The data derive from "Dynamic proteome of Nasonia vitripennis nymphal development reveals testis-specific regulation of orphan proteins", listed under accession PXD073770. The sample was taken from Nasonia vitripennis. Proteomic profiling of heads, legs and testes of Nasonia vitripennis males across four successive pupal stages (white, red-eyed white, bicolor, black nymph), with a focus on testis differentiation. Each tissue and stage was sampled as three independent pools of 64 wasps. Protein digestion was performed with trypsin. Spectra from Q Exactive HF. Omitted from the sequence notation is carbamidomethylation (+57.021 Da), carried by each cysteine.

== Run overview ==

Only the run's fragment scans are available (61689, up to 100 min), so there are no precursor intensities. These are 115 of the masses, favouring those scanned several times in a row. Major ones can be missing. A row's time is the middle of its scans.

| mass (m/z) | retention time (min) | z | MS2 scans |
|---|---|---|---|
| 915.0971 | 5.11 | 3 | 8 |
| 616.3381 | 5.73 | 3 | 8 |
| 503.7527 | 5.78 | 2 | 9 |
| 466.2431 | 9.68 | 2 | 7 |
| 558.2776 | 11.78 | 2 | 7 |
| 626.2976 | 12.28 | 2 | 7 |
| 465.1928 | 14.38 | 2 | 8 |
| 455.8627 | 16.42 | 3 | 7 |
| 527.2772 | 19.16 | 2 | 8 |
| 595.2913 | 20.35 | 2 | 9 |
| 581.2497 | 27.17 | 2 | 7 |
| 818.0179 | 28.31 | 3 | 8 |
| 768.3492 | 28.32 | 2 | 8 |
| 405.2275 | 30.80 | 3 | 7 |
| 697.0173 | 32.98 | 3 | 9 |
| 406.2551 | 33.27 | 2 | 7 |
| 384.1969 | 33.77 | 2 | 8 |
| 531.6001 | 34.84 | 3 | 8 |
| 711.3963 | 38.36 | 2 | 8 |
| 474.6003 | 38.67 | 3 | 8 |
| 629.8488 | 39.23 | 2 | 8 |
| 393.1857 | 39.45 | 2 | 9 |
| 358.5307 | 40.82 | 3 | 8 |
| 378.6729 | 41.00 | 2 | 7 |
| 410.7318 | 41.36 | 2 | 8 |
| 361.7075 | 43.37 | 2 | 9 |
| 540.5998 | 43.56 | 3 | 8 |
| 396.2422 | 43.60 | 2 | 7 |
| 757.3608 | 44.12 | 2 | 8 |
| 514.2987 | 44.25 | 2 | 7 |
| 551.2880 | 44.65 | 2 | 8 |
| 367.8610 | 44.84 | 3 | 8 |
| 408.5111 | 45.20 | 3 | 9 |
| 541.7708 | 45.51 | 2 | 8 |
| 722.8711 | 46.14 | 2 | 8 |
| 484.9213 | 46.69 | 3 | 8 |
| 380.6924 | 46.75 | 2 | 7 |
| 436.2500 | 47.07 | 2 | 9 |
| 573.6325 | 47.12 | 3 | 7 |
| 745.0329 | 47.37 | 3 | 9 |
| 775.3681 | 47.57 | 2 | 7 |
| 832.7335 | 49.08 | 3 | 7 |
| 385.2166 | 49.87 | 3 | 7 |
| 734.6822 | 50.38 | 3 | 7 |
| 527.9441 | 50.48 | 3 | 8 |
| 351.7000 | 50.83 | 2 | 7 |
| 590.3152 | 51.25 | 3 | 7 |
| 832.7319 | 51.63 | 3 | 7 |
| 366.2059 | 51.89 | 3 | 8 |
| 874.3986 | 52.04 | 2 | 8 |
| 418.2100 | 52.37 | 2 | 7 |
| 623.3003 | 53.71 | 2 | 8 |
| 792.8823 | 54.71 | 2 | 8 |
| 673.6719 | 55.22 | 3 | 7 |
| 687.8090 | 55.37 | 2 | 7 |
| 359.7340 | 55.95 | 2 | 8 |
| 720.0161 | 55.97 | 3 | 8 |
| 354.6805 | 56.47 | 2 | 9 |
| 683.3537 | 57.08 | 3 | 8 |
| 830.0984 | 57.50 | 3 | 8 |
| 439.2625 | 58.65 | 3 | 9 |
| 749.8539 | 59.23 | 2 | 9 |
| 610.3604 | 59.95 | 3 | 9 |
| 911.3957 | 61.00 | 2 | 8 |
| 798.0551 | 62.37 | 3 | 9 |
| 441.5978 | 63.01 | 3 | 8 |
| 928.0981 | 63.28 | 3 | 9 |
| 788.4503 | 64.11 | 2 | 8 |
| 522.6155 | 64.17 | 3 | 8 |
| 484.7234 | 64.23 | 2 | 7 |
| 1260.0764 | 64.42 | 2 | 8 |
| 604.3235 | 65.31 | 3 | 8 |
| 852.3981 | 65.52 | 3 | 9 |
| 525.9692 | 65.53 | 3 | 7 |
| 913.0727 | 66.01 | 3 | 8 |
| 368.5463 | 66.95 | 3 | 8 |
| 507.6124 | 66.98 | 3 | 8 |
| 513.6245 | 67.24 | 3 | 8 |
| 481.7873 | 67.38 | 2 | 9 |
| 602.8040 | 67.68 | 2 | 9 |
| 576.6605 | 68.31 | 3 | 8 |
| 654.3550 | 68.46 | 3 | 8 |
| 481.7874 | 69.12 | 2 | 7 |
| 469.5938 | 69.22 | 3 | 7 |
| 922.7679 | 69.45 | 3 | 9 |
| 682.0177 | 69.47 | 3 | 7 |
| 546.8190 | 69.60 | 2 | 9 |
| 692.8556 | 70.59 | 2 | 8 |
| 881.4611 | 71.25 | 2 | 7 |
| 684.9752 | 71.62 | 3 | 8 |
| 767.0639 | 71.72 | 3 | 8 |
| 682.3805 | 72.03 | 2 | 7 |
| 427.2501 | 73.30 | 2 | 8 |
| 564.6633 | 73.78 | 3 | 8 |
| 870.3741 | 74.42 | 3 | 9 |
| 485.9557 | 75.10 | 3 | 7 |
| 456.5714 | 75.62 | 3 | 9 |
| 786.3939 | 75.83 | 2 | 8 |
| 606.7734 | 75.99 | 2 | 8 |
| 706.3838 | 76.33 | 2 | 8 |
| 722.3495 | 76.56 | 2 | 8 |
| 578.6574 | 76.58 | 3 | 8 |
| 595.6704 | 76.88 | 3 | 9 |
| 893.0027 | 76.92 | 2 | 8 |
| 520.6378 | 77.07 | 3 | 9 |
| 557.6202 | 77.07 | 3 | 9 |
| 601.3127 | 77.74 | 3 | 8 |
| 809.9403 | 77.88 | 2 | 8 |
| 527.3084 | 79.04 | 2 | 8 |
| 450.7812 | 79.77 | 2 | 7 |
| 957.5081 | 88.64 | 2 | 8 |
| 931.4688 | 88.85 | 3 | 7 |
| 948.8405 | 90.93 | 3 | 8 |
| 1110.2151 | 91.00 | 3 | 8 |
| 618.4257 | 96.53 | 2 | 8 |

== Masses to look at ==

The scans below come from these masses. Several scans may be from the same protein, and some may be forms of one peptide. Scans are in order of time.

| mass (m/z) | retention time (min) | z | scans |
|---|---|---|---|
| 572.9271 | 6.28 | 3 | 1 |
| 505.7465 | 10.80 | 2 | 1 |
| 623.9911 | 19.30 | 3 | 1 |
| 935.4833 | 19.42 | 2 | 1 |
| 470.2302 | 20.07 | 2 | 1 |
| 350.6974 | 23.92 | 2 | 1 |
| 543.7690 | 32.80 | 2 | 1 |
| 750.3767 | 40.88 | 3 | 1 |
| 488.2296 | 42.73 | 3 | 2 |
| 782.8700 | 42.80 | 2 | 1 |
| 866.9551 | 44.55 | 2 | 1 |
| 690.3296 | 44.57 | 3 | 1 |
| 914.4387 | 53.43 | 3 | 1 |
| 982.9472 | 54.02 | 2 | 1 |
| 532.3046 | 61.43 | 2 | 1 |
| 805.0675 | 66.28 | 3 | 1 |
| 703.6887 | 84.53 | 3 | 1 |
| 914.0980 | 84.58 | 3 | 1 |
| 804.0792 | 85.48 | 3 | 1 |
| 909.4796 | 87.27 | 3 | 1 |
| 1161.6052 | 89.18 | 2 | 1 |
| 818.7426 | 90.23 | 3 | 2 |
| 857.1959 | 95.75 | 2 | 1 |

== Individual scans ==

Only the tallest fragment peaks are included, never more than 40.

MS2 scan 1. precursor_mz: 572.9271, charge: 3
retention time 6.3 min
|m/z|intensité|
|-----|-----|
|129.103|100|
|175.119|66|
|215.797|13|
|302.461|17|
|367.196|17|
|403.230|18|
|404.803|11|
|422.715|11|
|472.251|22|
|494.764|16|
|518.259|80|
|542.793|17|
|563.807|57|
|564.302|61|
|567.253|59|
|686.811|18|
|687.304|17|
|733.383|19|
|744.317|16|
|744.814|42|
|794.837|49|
Putative peptide: KTDHEEDESKDVER
Confidence: 0.99
Peak identities: 175.119 = y(1), 367.196 = y(6)(2+), 403.230 = y(3), 422.715 = y(7)-H2O(2+), 518.259 = y(4), 567.253 = parent-NH3(3+), 686.811 = y(11)(2+), 733.383 = y(6), 744.317 = y(12)(2+), 794.837 = y(13)(2+)

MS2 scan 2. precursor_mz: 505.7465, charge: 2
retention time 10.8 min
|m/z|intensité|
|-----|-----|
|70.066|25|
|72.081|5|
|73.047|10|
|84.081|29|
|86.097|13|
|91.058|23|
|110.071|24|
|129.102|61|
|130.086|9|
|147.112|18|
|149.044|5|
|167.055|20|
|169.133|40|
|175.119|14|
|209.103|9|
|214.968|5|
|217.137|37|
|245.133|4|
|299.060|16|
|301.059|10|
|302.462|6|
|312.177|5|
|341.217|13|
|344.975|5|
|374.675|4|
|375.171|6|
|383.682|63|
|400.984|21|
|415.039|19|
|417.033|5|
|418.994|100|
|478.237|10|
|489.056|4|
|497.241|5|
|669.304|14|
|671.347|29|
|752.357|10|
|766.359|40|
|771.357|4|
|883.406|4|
Putative peptide: LMPNNEHR
Confidence: 0.95
Peak identities: 70.066 = imm. P, 86.097 = imm. L/I, 110.071 = imm. H, 175.119 = y(1), 217.137 = a(2), 245.133 = b(2), 312.177 = y(2), 374.675 = y(6)-H2O(2+), 375.171 = y(6)-NH3(2+), 383.682 = y(6)(2+), 669.304 = y(5), 766.359 = y(6)

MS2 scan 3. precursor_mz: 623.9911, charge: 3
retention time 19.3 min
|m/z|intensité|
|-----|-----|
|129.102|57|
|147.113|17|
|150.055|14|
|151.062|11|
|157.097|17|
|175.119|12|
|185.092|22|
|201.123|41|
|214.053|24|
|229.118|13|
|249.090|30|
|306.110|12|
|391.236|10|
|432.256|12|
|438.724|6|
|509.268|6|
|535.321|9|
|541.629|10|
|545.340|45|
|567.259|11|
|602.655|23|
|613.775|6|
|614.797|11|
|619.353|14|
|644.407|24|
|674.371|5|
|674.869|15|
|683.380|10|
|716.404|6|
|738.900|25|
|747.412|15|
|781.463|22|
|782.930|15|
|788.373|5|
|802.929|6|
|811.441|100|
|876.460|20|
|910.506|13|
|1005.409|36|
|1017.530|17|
Putative peptide: TM(ox)GAQQAQKEHVLAVSR
Confidence: 0.99
Peak identities: 175.119 = y(1), 185.092 = b(2)-CH4SO, 249.090 = b(2), 306.110 = b(3), 391.236 = y(7)(2+), 432.256 = y(4), 545.340 = y(5), 602.655 = parent-CH4SO(3+), 613.775 = b(11)(2+), 619.353 = y(11)(2+), 644.407 = y(6), 674.371 = y(12)-H2O(2+), 674.869 = y(12)-NH3(2+), 683.380 = y(12)(2+), 738.900 = y(13)-NH3(2+), 747.412 = y(13)(2+), 781.463 = y(7), 782.930 = y(14)(2+), 802.929 = y(15)-NH3(2+), 811.441 = y(15)(2+), 910.506 = y(8)

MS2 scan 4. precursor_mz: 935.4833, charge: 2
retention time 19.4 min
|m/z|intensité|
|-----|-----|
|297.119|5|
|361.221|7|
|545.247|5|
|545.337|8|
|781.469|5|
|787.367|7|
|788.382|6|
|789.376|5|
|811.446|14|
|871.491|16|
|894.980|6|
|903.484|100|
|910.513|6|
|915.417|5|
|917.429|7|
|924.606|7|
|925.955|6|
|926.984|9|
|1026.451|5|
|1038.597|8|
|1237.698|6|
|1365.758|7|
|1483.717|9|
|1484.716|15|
Same neutral mass as scan 3, in a different charge state and at about the same time. Recurring here: that scan's y(5), y(7), y(8) and y(15)(2+).
Putative peptide: TM(ox)GAQQAQKEHVLAVSR
Confidence: 0.99
Peak identities: 361.221 = y(3), 545.247 = b(10)(2+), 545.337 = y(5), 781.469 = y(7), 811.446 = y(15)(2+), 903.484 = parent-CH4SO(2+), 910.513 = y(8), 926.984 = parent-NH3(2+), 1038.597 = y(9), 1237.698 = y(11), 1365.758 = y(12)

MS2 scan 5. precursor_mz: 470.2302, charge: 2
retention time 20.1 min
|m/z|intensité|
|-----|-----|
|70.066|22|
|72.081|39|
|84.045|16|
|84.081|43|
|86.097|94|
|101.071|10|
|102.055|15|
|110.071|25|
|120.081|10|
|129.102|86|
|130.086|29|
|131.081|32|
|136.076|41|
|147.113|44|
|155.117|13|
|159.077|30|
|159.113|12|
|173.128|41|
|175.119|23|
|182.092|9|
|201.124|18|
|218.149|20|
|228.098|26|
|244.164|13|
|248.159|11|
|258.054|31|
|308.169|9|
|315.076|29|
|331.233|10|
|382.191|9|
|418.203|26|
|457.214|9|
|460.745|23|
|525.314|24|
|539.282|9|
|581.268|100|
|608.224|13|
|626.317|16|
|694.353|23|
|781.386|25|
Putative peptide: ASSLYNER
Confidence: 0.99
Peak identities: 84.045 = imm. E-H2O, 86.097 = imm. L/I, 102.055 = imm. E, 131.081 = a(2), 136.076 = imm. Y, 159.077 = b(2), 175.119 = y(1), 228.098 = b(3)-H2O, 382.191 = y(6)-H2O(2+), 418.203 = y(3), 581.268 = y(4), 694.353 = y(5), 781.386 = y(6)

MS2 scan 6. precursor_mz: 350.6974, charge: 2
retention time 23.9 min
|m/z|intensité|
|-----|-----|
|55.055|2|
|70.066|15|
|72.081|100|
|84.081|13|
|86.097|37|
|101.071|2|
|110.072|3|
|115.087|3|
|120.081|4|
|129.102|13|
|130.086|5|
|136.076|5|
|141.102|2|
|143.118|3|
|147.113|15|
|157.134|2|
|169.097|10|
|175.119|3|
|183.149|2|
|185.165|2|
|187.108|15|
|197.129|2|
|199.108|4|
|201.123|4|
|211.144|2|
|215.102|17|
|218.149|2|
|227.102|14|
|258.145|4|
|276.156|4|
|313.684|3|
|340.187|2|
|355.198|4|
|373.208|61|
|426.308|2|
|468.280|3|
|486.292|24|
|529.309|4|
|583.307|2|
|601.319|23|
Putative peptide: no confident match

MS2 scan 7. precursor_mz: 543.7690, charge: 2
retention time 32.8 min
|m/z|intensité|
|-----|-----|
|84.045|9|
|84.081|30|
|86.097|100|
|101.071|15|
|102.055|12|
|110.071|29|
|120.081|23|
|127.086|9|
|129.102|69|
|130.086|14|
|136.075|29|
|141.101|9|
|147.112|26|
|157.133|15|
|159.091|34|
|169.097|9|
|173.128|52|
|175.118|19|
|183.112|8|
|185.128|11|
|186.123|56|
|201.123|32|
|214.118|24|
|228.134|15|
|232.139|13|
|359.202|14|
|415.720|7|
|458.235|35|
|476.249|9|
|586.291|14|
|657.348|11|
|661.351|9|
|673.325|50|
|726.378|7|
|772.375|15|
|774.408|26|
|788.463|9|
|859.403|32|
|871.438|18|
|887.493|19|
Putative peptide: GAVWSQPEGR
Confidence: 0.99
Peak identities: 84.045 = imm. E-H2O, 101.071 = a(2), 102.055 = imm. E, 159.091 = imm. W, 175.118 = y(1), 228.134 = b(3), 232.139 = y(2), 458.235 = y(4), 586.291 = y(5), 673.325 = y(6), 859.403 = y(7)

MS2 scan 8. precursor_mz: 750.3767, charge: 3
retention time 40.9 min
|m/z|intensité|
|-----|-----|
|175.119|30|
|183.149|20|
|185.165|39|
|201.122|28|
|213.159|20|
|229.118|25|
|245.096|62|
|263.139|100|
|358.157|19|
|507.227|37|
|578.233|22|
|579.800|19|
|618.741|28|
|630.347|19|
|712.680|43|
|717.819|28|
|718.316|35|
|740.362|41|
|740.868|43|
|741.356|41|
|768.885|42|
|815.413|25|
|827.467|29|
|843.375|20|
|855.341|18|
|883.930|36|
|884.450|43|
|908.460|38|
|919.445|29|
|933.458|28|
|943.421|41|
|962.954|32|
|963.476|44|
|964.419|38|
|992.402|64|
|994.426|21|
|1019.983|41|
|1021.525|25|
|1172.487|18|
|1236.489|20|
Putative peptide: LPNSATEGPSHHINFALSNSR
Confidence: 0.99
Peak identities: 175.119 = y(1), 183.149 = a(2), 579.800 = y(10)(2+), 712.680 = y(20)(3+), 740.362 = y(13)(2+), 740.868 = y(13)(2+)+i, 768.885 = y(14)(2+), 883.930 = y(16)(2+), 908.460 = y(8), 919.445 = y(17)(2+), 962.954 = y(18)(2+), 1019.983 = y(19)(2+), 1021.525 = y(9)

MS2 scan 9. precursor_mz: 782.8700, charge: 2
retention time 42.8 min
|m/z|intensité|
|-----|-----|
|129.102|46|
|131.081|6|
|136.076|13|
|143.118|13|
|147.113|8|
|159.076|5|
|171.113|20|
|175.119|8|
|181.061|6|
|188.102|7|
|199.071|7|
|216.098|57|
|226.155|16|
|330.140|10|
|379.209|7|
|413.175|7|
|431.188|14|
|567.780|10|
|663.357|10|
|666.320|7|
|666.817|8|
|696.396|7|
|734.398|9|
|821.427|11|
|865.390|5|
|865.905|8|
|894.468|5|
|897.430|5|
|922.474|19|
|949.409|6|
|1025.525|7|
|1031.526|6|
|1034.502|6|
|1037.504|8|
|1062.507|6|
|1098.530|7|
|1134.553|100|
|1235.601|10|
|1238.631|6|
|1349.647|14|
Putative peptide: SQNTPDTSAGNLGFR
Confidence: 0.99
Peak identities: 131.081 = int. SA-CO, 143.118 = int. LG-CO, 159.076 = int. SA, 171.113 = int. LG, 175.119 = y(1), 188.102 = a(2), 199.071 = b(2)-NH3, 216.098 = b(2), 330.140 = b(3), 379.209 = y(3), 413.175 = b(4)-H2O, 431.188 = b(4), 567.780 = y(11)(2+), 663.357 = y(6), 666.320 = y(13)-H2O(2+), 666.817 = y(13)-NH3(2+), 734.398 = y(7), 821.427 = y(8), 922.474 = y(9), 1037.504 = y(10), 1134.553 = y(11), 1235.601 = y(12), 1349.647 = y(13)

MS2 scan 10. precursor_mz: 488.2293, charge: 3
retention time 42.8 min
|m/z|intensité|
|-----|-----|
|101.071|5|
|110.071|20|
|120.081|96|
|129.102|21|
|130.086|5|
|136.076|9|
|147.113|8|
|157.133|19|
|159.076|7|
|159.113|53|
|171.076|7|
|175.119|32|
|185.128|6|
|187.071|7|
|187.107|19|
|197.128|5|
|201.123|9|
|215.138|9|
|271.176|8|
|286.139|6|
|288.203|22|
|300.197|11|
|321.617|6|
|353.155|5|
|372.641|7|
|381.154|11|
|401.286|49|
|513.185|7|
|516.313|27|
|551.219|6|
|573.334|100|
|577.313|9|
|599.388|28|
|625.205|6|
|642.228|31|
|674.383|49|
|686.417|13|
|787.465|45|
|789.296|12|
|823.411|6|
Putative peptide: NTHCEFTGDILR
Confidence: 0.99
Peak identities: 110.071 = imm. H, 120.081 = imm. F, 159.076 = int. TG, 175.119 = y(1), 271.176 = y(2)-NH3, 286.139 = int. GDI, 288.203 = y(2), 321.617 = b(5)(2+), 353.155 = b(3), 401.286 = y(3), 513.185 = b(4), 516.313 = y(4), 573.334 = y(5), 625.205 = b(5)-NH3, 642.228 = b(5), 674.383 = y(6), 789.296 = b(6)

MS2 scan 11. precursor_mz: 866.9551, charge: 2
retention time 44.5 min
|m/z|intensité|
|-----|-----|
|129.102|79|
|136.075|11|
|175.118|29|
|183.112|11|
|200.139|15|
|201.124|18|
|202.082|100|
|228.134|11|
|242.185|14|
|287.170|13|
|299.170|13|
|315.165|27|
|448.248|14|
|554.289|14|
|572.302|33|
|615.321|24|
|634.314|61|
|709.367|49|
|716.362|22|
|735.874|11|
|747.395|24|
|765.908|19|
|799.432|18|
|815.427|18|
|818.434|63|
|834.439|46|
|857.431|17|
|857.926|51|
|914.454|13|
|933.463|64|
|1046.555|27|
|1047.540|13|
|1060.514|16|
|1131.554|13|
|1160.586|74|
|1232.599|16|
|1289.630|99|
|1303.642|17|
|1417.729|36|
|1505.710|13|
Putative peptide: SNIKENLDAIGESSVR with an M+1 precursor
Confidence: 0.99
Peak identities: 175.118 = y(1), 200.139 = int. NI-CO, 202.082 = b(2), 228.134 = int. NI, 242.185 = int. IK, 287.170 = a(3), 315.165 = b(3), 448.248 = y(4), 554.289 = b(5)-H2O, 572.302 = b(5), 634.314 = y(6), 709.367 = y(13)(2+), 747.395 = y(7), 765.908 = y(14)(2+), 799.432 = b(7), 818.434 = y(8), 857.431 = parent-H2O(2+), 857.926 = parent-NH3(2+), 914.454 = b(8), 933.463 = y(9), 1046.555 = y(10), 1160.586 = y(11), 1289.630 = y(12), 1417.729 = y(13)

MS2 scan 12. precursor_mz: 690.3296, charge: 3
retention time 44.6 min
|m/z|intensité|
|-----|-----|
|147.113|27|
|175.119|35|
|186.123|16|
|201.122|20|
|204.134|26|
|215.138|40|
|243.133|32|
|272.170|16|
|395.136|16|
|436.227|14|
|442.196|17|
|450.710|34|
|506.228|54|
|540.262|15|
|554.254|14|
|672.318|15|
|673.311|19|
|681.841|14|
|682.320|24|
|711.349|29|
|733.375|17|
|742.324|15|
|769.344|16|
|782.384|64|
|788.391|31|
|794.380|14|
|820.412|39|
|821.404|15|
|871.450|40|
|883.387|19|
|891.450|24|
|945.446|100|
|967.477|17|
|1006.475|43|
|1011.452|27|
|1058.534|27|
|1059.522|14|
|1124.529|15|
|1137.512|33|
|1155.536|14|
Putative peptide: KDHSDVSNQLYACYAIGK
Confidence: 0.99
Peak identities: 147.113 = y(1), 186.123 = y(2)-H2O, 204.134 = y(2), 395.136 = int. YAC, 442.196 = b(8)(2+), 506.228 = b(9)(2+), 554.254 = b(10)-NH3(2+), 682.320 = b(6), 711.349 = y(6), 769.344 = b(7), 782.384 = y(7), 883.387 = b(8), 945.446 = y(8), 1011.452 = b(9), 1058.534 = y(9), 1124.529 = b(10)

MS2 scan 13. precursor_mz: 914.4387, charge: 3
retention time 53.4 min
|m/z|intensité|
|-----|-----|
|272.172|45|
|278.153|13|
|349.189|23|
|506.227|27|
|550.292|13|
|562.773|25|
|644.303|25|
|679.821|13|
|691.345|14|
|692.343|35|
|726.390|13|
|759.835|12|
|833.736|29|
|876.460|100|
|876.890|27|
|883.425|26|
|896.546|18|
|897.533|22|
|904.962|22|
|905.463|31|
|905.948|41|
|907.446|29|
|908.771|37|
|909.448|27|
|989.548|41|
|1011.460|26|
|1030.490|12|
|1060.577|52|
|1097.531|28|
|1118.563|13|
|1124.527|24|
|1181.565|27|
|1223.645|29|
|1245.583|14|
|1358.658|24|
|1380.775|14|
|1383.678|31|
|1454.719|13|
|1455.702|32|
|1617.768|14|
Relative to scan 12, this peptide measures about 672.33 Da heavier. Recurring here: scan 12's b(9), b(9)(2+) and b(10). Shifted by that mass: that scan's y(2) to 876.460 (y(8) here), y(6) to 1383.678 (y(12) here), y(7) to 1454.719 (y(13) here), y(8) to 1617.768 (y(14) here).
Putative peptide: KDHSDVSNQLYACYAIGKDVQAMK
Confidence: 0.99
Peak identities: 278.153 = y(2), 349.189 = y(3), 506.227 = b(9)(2+), 562.773 = b(10)(2+), 644.303 = b(11)(2+), 679.821 = b(12)(2+), 691.345 = y(6), 692.343 = y(12)(2+), 759.835 = b(13)(2+), 876.460 = y(8), 876.890 = b(15)(2+), 908.771 = parent-NH3(3+), 989.548 = y(9), 1011.460 = b(9), 1030.490 = y(18)(2+), 1060.577 = y(10), 1124.527 = b(10), 1223.645 = y(11), 1358.658 = b(12), 1383.678 = y(12), 1454.719 = y(13), 1617.768 = y(14)

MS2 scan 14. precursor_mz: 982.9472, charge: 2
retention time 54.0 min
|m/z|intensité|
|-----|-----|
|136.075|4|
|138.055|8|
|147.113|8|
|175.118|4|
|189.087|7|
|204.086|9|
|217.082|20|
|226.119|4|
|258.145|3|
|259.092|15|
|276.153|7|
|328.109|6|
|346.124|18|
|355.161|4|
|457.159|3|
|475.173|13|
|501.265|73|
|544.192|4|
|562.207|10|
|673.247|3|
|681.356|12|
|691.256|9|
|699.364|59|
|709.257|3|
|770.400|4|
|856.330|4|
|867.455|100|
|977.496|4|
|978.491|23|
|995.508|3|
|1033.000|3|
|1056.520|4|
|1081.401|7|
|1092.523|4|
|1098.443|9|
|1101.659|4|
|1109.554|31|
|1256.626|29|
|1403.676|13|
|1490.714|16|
Putative peptide: SEEESFFNQPAPTPQEK
Confidence: 0.99
Peak identities: 147.113 = y(1), 189.087 = a(2), 217.082 = b(2), 226.119 = int. QP, 258.145 = y(2)-H2O, 259.092 = int. EE, 276.153 = y(2), 328.109 = b(3)-H2O, 346.124 = b(3), 355.161 = int. PQE, 457.159 = b(4)-H2O, 475.173 = b(4), 501.265 = y(4), 544.192 = b(5)-H2O, 562.207 = b(5), 681.356 = y(6)-H2O, 691.256 = b(6)-H2O, 699.364 = y(6), 709.257 = b(6), 770.400 = y(7), 856.330 = b(7), 867.455 = y(8), 977.496 = y(9)-H2O, 978.491 = y(9)-NH3, 995.508 = y(9), 1081.401 = b(9)-NH3, 1092.523 = y(10)-NH3, 1098.443 = b(9), 1109.554 = y(10), 1256.626 = y(11), 1403.676 = y(12), 1490.714 = y(13)

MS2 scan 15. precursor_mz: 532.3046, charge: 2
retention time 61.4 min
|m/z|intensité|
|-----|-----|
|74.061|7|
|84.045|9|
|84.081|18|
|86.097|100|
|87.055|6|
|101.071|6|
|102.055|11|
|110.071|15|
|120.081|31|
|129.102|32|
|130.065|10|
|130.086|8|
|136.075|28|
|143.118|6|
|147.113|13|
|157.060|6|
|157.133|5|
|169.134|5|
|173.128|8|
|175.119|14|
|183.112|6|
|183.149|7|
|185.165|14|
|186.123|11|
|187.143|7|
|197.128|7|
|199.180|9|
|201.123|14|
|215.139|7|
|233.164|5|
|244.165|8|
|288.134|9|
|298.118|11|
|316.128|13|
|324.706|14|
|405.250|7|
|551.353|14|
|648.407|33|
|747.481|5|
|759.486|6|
Putative peptide: EWVPPPLPK with an M+1 precursor
Confidence: 0.99
Peak identities: 84.045 = imm. E-H2O, 84.081 = imm. K-NH3, 86.097 = imm. L/I, 102.055 = a(1), 129.102 = y(1)-H2O, 130.086 = y(1)-NH3, 147.113 = y(1), 169.134 = int. VP-CO, 197.128 = int. VP, 244.165 = y(2), 288.134 = a(2), 298.118 = b(2)-H2O, 316.128 = b(2), 324.706 = y(6)(2+), 405.250 = int. PPPL, 551.353 = y(5), 648.407 = y(6), 747.481 = y(7)

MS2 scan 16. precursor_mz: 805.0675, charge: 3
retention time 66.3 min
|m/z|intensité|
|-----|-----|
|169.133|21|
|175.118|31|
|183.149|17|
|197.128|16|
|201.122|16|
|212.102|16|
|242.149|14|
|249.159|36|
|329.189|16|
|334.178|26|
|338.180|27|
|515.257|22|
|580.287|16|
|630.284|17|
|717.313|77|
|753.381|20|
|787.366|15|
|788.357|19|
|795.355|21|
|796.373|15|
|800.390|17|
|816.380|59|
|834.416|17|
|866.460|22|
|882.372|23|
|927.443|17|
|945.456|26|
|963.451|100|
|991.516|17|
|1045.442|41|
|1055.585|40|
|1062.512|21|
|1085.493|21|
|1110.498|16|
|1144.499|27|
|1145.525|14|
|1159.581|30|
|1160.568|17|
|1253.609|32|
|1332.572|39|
Putative peptide: IKGGSYFIGTNDPVFVSDGEGPR with an M+1 precursor
Confidence: 0.99
Peak identities: 169.133 = int. PV-CO, 175.118 = y(1), 197.128 = int. PV, 329.189 = y(3), 515.257 = y(5), 580.287 = y(11)(2+), 630.284 = y(6), 717.313 = y(7), 753.381 = b(7), 816.380 = y(8), 866.460 = b(8), 945.456 = y(9)-H2O, 963.451 = y(9), 1062.512 = y(10), 1159.581 = y(11), 1253.609 = b(12)

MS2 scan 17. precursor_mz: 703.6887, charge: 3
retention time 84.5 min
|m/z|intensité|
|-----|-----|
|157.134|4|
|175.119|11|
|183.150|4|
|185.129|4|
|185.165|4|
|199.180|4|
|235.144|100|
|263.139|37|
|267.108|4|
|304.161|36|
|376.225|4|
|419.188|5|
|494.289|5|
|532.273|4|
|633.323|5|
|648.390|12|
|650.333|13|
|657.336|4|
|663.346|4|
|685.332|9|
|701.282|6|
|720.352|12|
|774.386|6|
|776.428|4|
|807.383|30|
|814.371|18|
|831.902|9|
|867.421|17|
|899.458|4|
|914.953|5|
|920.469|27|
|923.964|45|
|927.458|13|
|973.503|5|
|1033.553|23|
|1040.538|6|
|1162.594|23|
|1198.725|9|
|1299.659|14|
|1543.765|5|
Putative peptide: YVLADTFHEILSSTIDER
Confidence: 0.99
Peak identities: 157.134 = int. LA-CO, 175.119 = y(1), 185.129 = int. LA, 235.144 = a(2), 263.139 = b(2), 267.108 = int. HE, 304.161 = y(2), 376.225 = b(3), 419.188 = y(3), 532.273 = y(4), 633.323 = y(5), 650.333 = y(11)(2+), 720.352 = y(6), 774.386 = y(13)(2+), 807.383 = y(7), 831.902 = y(14)(2+), 867.421 = y(15)(2+), 914.953 = y(16)-H2O(2+), 920.469 = y(8), 923.964 = y(16)(2+), 973.503 = y(17)(2+), 1033.553 = y(9), 1162.594 = y(10), 1299.659 = y(11)

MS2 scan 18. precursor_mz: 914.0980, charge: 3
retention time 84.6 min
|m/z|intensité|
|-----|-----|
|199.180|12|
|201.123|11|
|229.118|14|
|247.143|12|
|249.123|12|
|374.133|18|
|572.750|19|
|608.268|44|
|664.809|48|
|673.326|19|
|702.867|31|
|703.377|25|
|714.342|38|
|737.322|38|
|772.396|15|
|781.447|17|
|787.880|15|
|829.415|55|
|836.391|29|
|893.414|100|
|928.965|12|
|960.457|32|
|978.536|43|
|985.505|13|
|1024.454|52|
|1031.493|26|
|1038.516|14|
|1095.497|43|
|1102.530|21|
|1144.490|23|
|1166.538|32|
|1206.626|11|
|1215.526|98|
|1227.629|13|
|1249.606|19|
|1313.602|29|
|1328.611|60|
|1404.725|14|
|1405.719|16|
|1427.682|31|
Putative peptide: SVLDSHEDNFAIVFAAMGVNM(ox)ETAR
Confidence: 0.90
Peak identities: 201.123 = int. LD-CO, 229.118 = int. LD, 247.143 = int. VF, 572.750 = b(10)(2+), 608.268 = b(11)(2+), 664.809 = b(12)(2+), 673.326 = y(6)-CH4SO, 714.342 = b(13)(2+), 737.322 = y(6), 772.396 = y(7)-CH4SO, 787.880 = b(14)(2+), 829.415 = y(8)-CH4SO, 836.391 = y(7), 893.414 = y(8), 960.457 = y(9)-CH4SO, 1024.454 = y(9), 1031.493 = y(10)-CH4SO, 1095.497 = y(10), 1102.530 = y(11)-CH4SO, 1144.490 = b(10), 1166.538 = y(11), 1215.526 = b(11), 1249.606 = y(12)-CH4SO, 1313.602 = y(12), 1328.611 = b(12), 1427.682 = b(13)

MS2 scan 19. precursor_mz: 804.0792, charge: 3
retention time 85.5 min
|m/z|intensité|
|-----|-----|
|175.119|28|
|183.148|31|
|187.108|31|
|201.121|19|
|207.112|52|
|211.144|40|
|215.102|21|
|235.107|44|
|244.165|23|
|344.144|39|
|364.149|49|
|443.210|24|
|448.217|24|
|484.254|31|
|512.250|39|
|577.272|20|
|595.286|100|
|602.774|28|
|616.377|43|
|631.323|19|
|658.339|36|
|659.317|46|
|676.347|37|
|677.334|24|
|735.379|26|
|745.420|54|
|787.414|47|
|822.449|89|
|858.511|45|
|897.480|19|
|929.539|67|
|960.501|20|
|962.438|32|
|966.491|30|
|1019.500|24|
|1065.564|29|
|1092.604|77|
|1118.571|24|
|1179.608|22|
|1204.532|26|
Putative peptide: AVSEHYFQNQLYALESLLQR with an M+1 precursor
Confidence: 0.90
Peak identities: 175.119 = y(1), 484.254 = int. QNQL, 602.774 = b(10)(2+), 616.377 = y(5), 659.317 = b(11)(2+), 745.420 = y(6), 858.511 = y(7), 929.539 = y(8), 962.438 = b(8), 1092.604 = y(9), 1204.532 = b(10)

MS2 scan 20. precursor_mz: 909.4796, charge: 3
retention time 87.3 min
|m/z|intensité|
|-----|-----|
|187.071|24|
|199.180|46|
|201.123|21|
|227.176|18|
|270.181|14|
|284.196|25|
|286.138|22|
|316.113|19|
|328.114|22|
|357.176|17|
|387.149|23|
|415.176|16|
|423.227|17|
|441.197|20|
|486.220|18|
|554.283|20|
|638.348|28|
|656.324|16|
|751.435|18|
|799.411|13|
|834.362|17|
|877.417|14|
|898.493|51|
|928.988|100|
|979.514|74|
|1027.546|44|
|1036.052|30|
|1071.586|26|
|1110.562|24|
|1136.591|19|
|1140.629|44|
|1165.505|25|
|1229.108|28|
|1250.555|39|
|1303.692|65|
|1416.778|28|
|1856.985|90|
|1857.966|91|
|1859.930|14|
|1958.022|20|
Putative peptide: AVVGEEALTPDDLLYLEFLSKFEK
Confidence: 0.99
Peak identities: 187.071 = int. GE, 199.180 = int. LL-CO, 201.123 = int. LS, 227.176 = int. LL, 270.181 = b(3), 286.138 = int. VGE, 316.113 = int. GEE, 328.114 = int. PDD, 387.149 = int. GEEA, 423.227 = y(3), 441.197 = int. PDDL, 554.283 = int. PDDLL, 638.348 = y(5), 656.324 = b(7), 751.435 = y(6), 928.988 = y(15)(2+), 979.514 = y(16)(2+), 1027.546 = y(8), 1036.052 = y(17)(2+), 1140.629 = y(9), 1303.692 = y(10), 1416.778 = y(11), 1958.022 = y(16)

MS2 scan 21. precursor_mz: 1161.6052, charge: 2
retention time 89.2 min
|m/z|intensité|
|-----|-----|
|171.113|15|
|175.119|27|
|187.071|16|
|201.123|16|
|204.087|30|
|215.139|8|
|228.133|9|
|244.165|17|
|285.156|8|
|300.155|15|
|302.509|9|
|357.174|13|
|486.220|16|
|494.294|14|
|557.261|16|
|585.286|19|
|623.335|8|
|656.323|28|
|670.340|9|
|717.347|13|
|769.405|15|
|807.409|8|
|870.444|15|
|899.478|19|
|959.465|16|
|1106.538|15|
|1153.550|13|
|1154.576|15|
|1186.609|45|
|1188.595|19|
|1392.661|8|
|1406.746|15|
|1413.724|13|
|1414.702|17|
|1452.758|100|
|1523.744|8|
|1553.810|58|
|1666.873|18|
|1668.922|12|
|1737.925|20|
Against scan 20, the neutral mass is about 404.22 Da lighter. Shared peaks include scan 20's b(7). Shifted by that mass: scan 20's y(8) to 623.335 (y(5) here), y(10) to 899.478 (y(7) here), y(16) to 1553.810 (y(13) here).
Putative peptide: AVVGEEALTPDDLLYLEFLSK
Confidence: 0.90
Peak identities: 171.113 = b(2), 187.071 = int. GE, 201.123 = int. LS, 215.139 = int. LT, 494.294 = y(4), 585.286 = b(6), 623.335 = y(5), 656.323 = b(7), 717.347 = int. PDDLLY, 769.405 = b(8), 870.444 = b(9), 899.478 = y(7), 1452.758 = y(12), 1553.810 = y(13), 1666.873 = y(14), 1737.925 = y(15)

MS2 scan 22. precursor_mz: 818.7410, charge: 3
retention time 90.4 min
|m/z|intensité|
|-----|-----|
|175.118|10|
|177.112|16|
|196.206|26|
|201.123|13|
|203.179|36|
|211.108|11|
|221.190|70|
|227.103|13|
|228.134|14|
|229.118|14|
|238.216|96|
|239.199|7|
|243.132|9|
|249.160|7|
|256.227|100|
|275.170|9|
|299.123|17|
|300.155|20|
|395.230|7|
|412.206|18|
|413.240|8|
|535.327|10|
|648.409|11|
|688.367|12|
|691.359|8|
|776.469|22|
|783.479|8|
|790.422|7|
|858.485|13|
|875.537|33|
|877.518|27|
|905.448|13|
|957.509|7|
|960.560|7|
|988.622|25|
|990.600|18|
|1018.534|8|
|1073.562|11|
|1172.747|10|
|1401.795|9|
Putative peptide: IYPEEMIQ(deam)TGLSAIDVMNSIAR with an M+2 precursor
Confidence: 0.40
Alternatives: IYPEEMIQTGLSAIDVMNSIAR with an M+3 precursor (prob. 0.15); something else (prob. 0.45)
Deamidation and a 13C precursor both add about 1 Da.
Peak identities, assuming the first: 175.118 = y(1), 249.160 = a(2), 691.359 = y(6), 790.422 = y(7), 905.448 = y(8), 1018.534 = y(9)

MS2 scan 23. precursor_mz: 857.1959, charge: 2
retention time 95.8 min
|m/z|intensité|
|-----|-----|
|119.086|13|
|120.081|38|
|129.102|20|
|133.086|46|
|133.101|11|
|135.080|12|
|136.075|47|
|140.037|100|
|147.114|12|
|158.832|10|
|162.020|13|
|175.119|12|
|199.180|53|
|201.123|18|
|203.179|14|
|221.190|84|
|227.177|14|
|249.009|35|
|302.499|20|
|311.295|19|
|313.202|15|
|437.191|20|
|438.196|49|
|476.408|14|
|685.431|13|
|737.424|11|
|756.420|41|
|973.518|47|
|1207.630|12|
Putative peptide: no reliable match

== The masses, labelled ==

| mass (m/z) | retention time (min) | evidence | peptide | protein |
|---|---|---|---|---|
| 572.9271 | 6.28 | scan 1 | KTDHEEDESKDVER | Peptidase M13 N-terminal domain-containing protein (A0A7M7QV88) |
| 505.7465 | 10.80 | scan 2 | LMPNNEHR | Sulfatase-modifying factor enzyme-like domain-containing protein (A0A7M7G2P8) |
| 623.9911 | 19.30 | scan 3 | TM(ox)GAQQAQKEHVLAVSR | Vacuolar proton pump subunit B (A0A7M7QG82) |
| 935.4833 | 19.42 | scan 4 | TM(ox)GAQQAQKEHVLAVSR | Vacuolar proton pump subunit B (A0A7M7QG82) |
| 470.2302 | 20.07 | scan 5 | ASSLYNER | Peptidase M13 N-terminal domain-containing protein (A0A7M7QV88) |
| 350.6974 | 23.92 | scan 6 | unknown | - |
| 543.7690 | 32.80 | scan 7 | GAVWSQPEGR | Sulfatase-modifying factor enzyme-like domain-containing protein (A0A7M7G2P8) |
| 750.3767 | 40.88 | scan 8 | LPNSATEGPSHHINFALSNSR | Peptidase M13 N-terminal domain-containing protein (A0A7M7QV88) |
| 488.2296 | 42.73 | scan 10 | NTHCEFTGDILR | Vacuolar proton pump subunit B (A0A7M7QG82) |
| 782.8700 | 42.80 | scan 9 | SQNTPDTSAGNLGFR | Sulfatase-modifying factor enzyme-like domain-containing protein (A0A7M7G2P8) |
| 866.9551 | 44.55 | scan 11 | SNIKENLDAIGESSVR with an M+1 precursor | Peptidase M13 N-terminal domain-containing protein (A0A7M7QV88) |
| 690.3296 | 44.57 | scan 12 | KDHSDVSNQLYACYAIGK | Vacuolar proton pump subunit B (A0A7M7QG82) |
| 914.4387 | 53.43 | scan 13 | KDHSDVSNQLYACYAIGKDVQAMK | Vacuolar proton pump subunit B (A0A7M7QG82) |
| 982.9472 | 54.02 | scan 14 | SEEESFFNQPAPTPQEK | Arf-GAP domain-containing protein (A0A7M7M259) |
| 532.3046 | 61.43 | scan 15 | EWVPPPLPK with an M+1 precursor | Arf-GAP domain-containing protein (A0A7M7M259) |
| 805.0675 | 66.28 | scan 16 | IKGGSYFIGTNDPVFVSDGEGPR with an M+1 precursor | Sulfatase-modifying factor enzyme-like domain-containing protein (A0A7M7G2P8) |
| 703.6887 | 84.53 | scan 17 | YVLADTFHEILSSTIDER | Peptidase M13 N-terminal domain-containing protein (A0A7M7QV88) |
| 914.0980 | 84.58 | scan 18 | SVLDSHEDNFAIVFAAMGVNM(ox)ETAR | Vacuolar proton pump subunit B (A0A7M7QG82) |
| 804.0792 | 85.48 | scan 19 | AVSEHYFQNQLYALESLLQR with an M+1 precursor | Peptidase M13 N-terminal domain-containing protein (A0A7M7QV88) |
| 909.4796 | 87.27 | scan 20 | AVVGEEALTPDDLLYLEFLSKFEK | Vacuolar proton pump subunit B (A0A7M7QG82) |
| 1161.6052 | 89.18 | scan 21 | AVVGEEALTPDDLLYLEFLSK | Vacuolar proton pump subunit B (A0A7M7QG82) |
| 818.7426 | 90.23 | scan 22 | IYPEEMIQ(deam)TGLSAIDVMNSIAR with an M+2 precursor (only a guess) | Vacuolar proton pump subunit B (A0A7M7QG82), if the peptide is right |
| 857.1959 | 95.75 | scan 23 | unknown | - |

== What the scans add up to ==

- Scans 1, 5, 8, 11, 17 and 19: 6 peptides of Peptidase M13 N-terminal domain-containing protein (A0A7M7QV88). These scans cover residues 104-121, 268-281, 411-426, 465-484, 579-586 and 641-661 of its 691 residues.
- Scans 2, 7, 9 and 16: 4 peptides of Sulfatase-modifying factor enzyme-like domain-containing protein (A0A7M7G2P8). These scans cover residues 141-163, 232-241, 297-304 and 397-411 of its 416 residues.
- Scans 3, 4, 10, 12, 13, 18, 20 and 21: 7 peptides of Vacuolar proton pump subunit B (A0A7M7QG82). These scans cover residues 5-21, 93-104, 203-227 and 398-445 of its 495 residues. Scan 22 may belong here too.
- Scans 14 and 15: 2 peptides of Arf-GAP domain-containing protein (100120440, A0A7M7M259). These scans cover residues 131-139 and 268-284 of its 473 residues.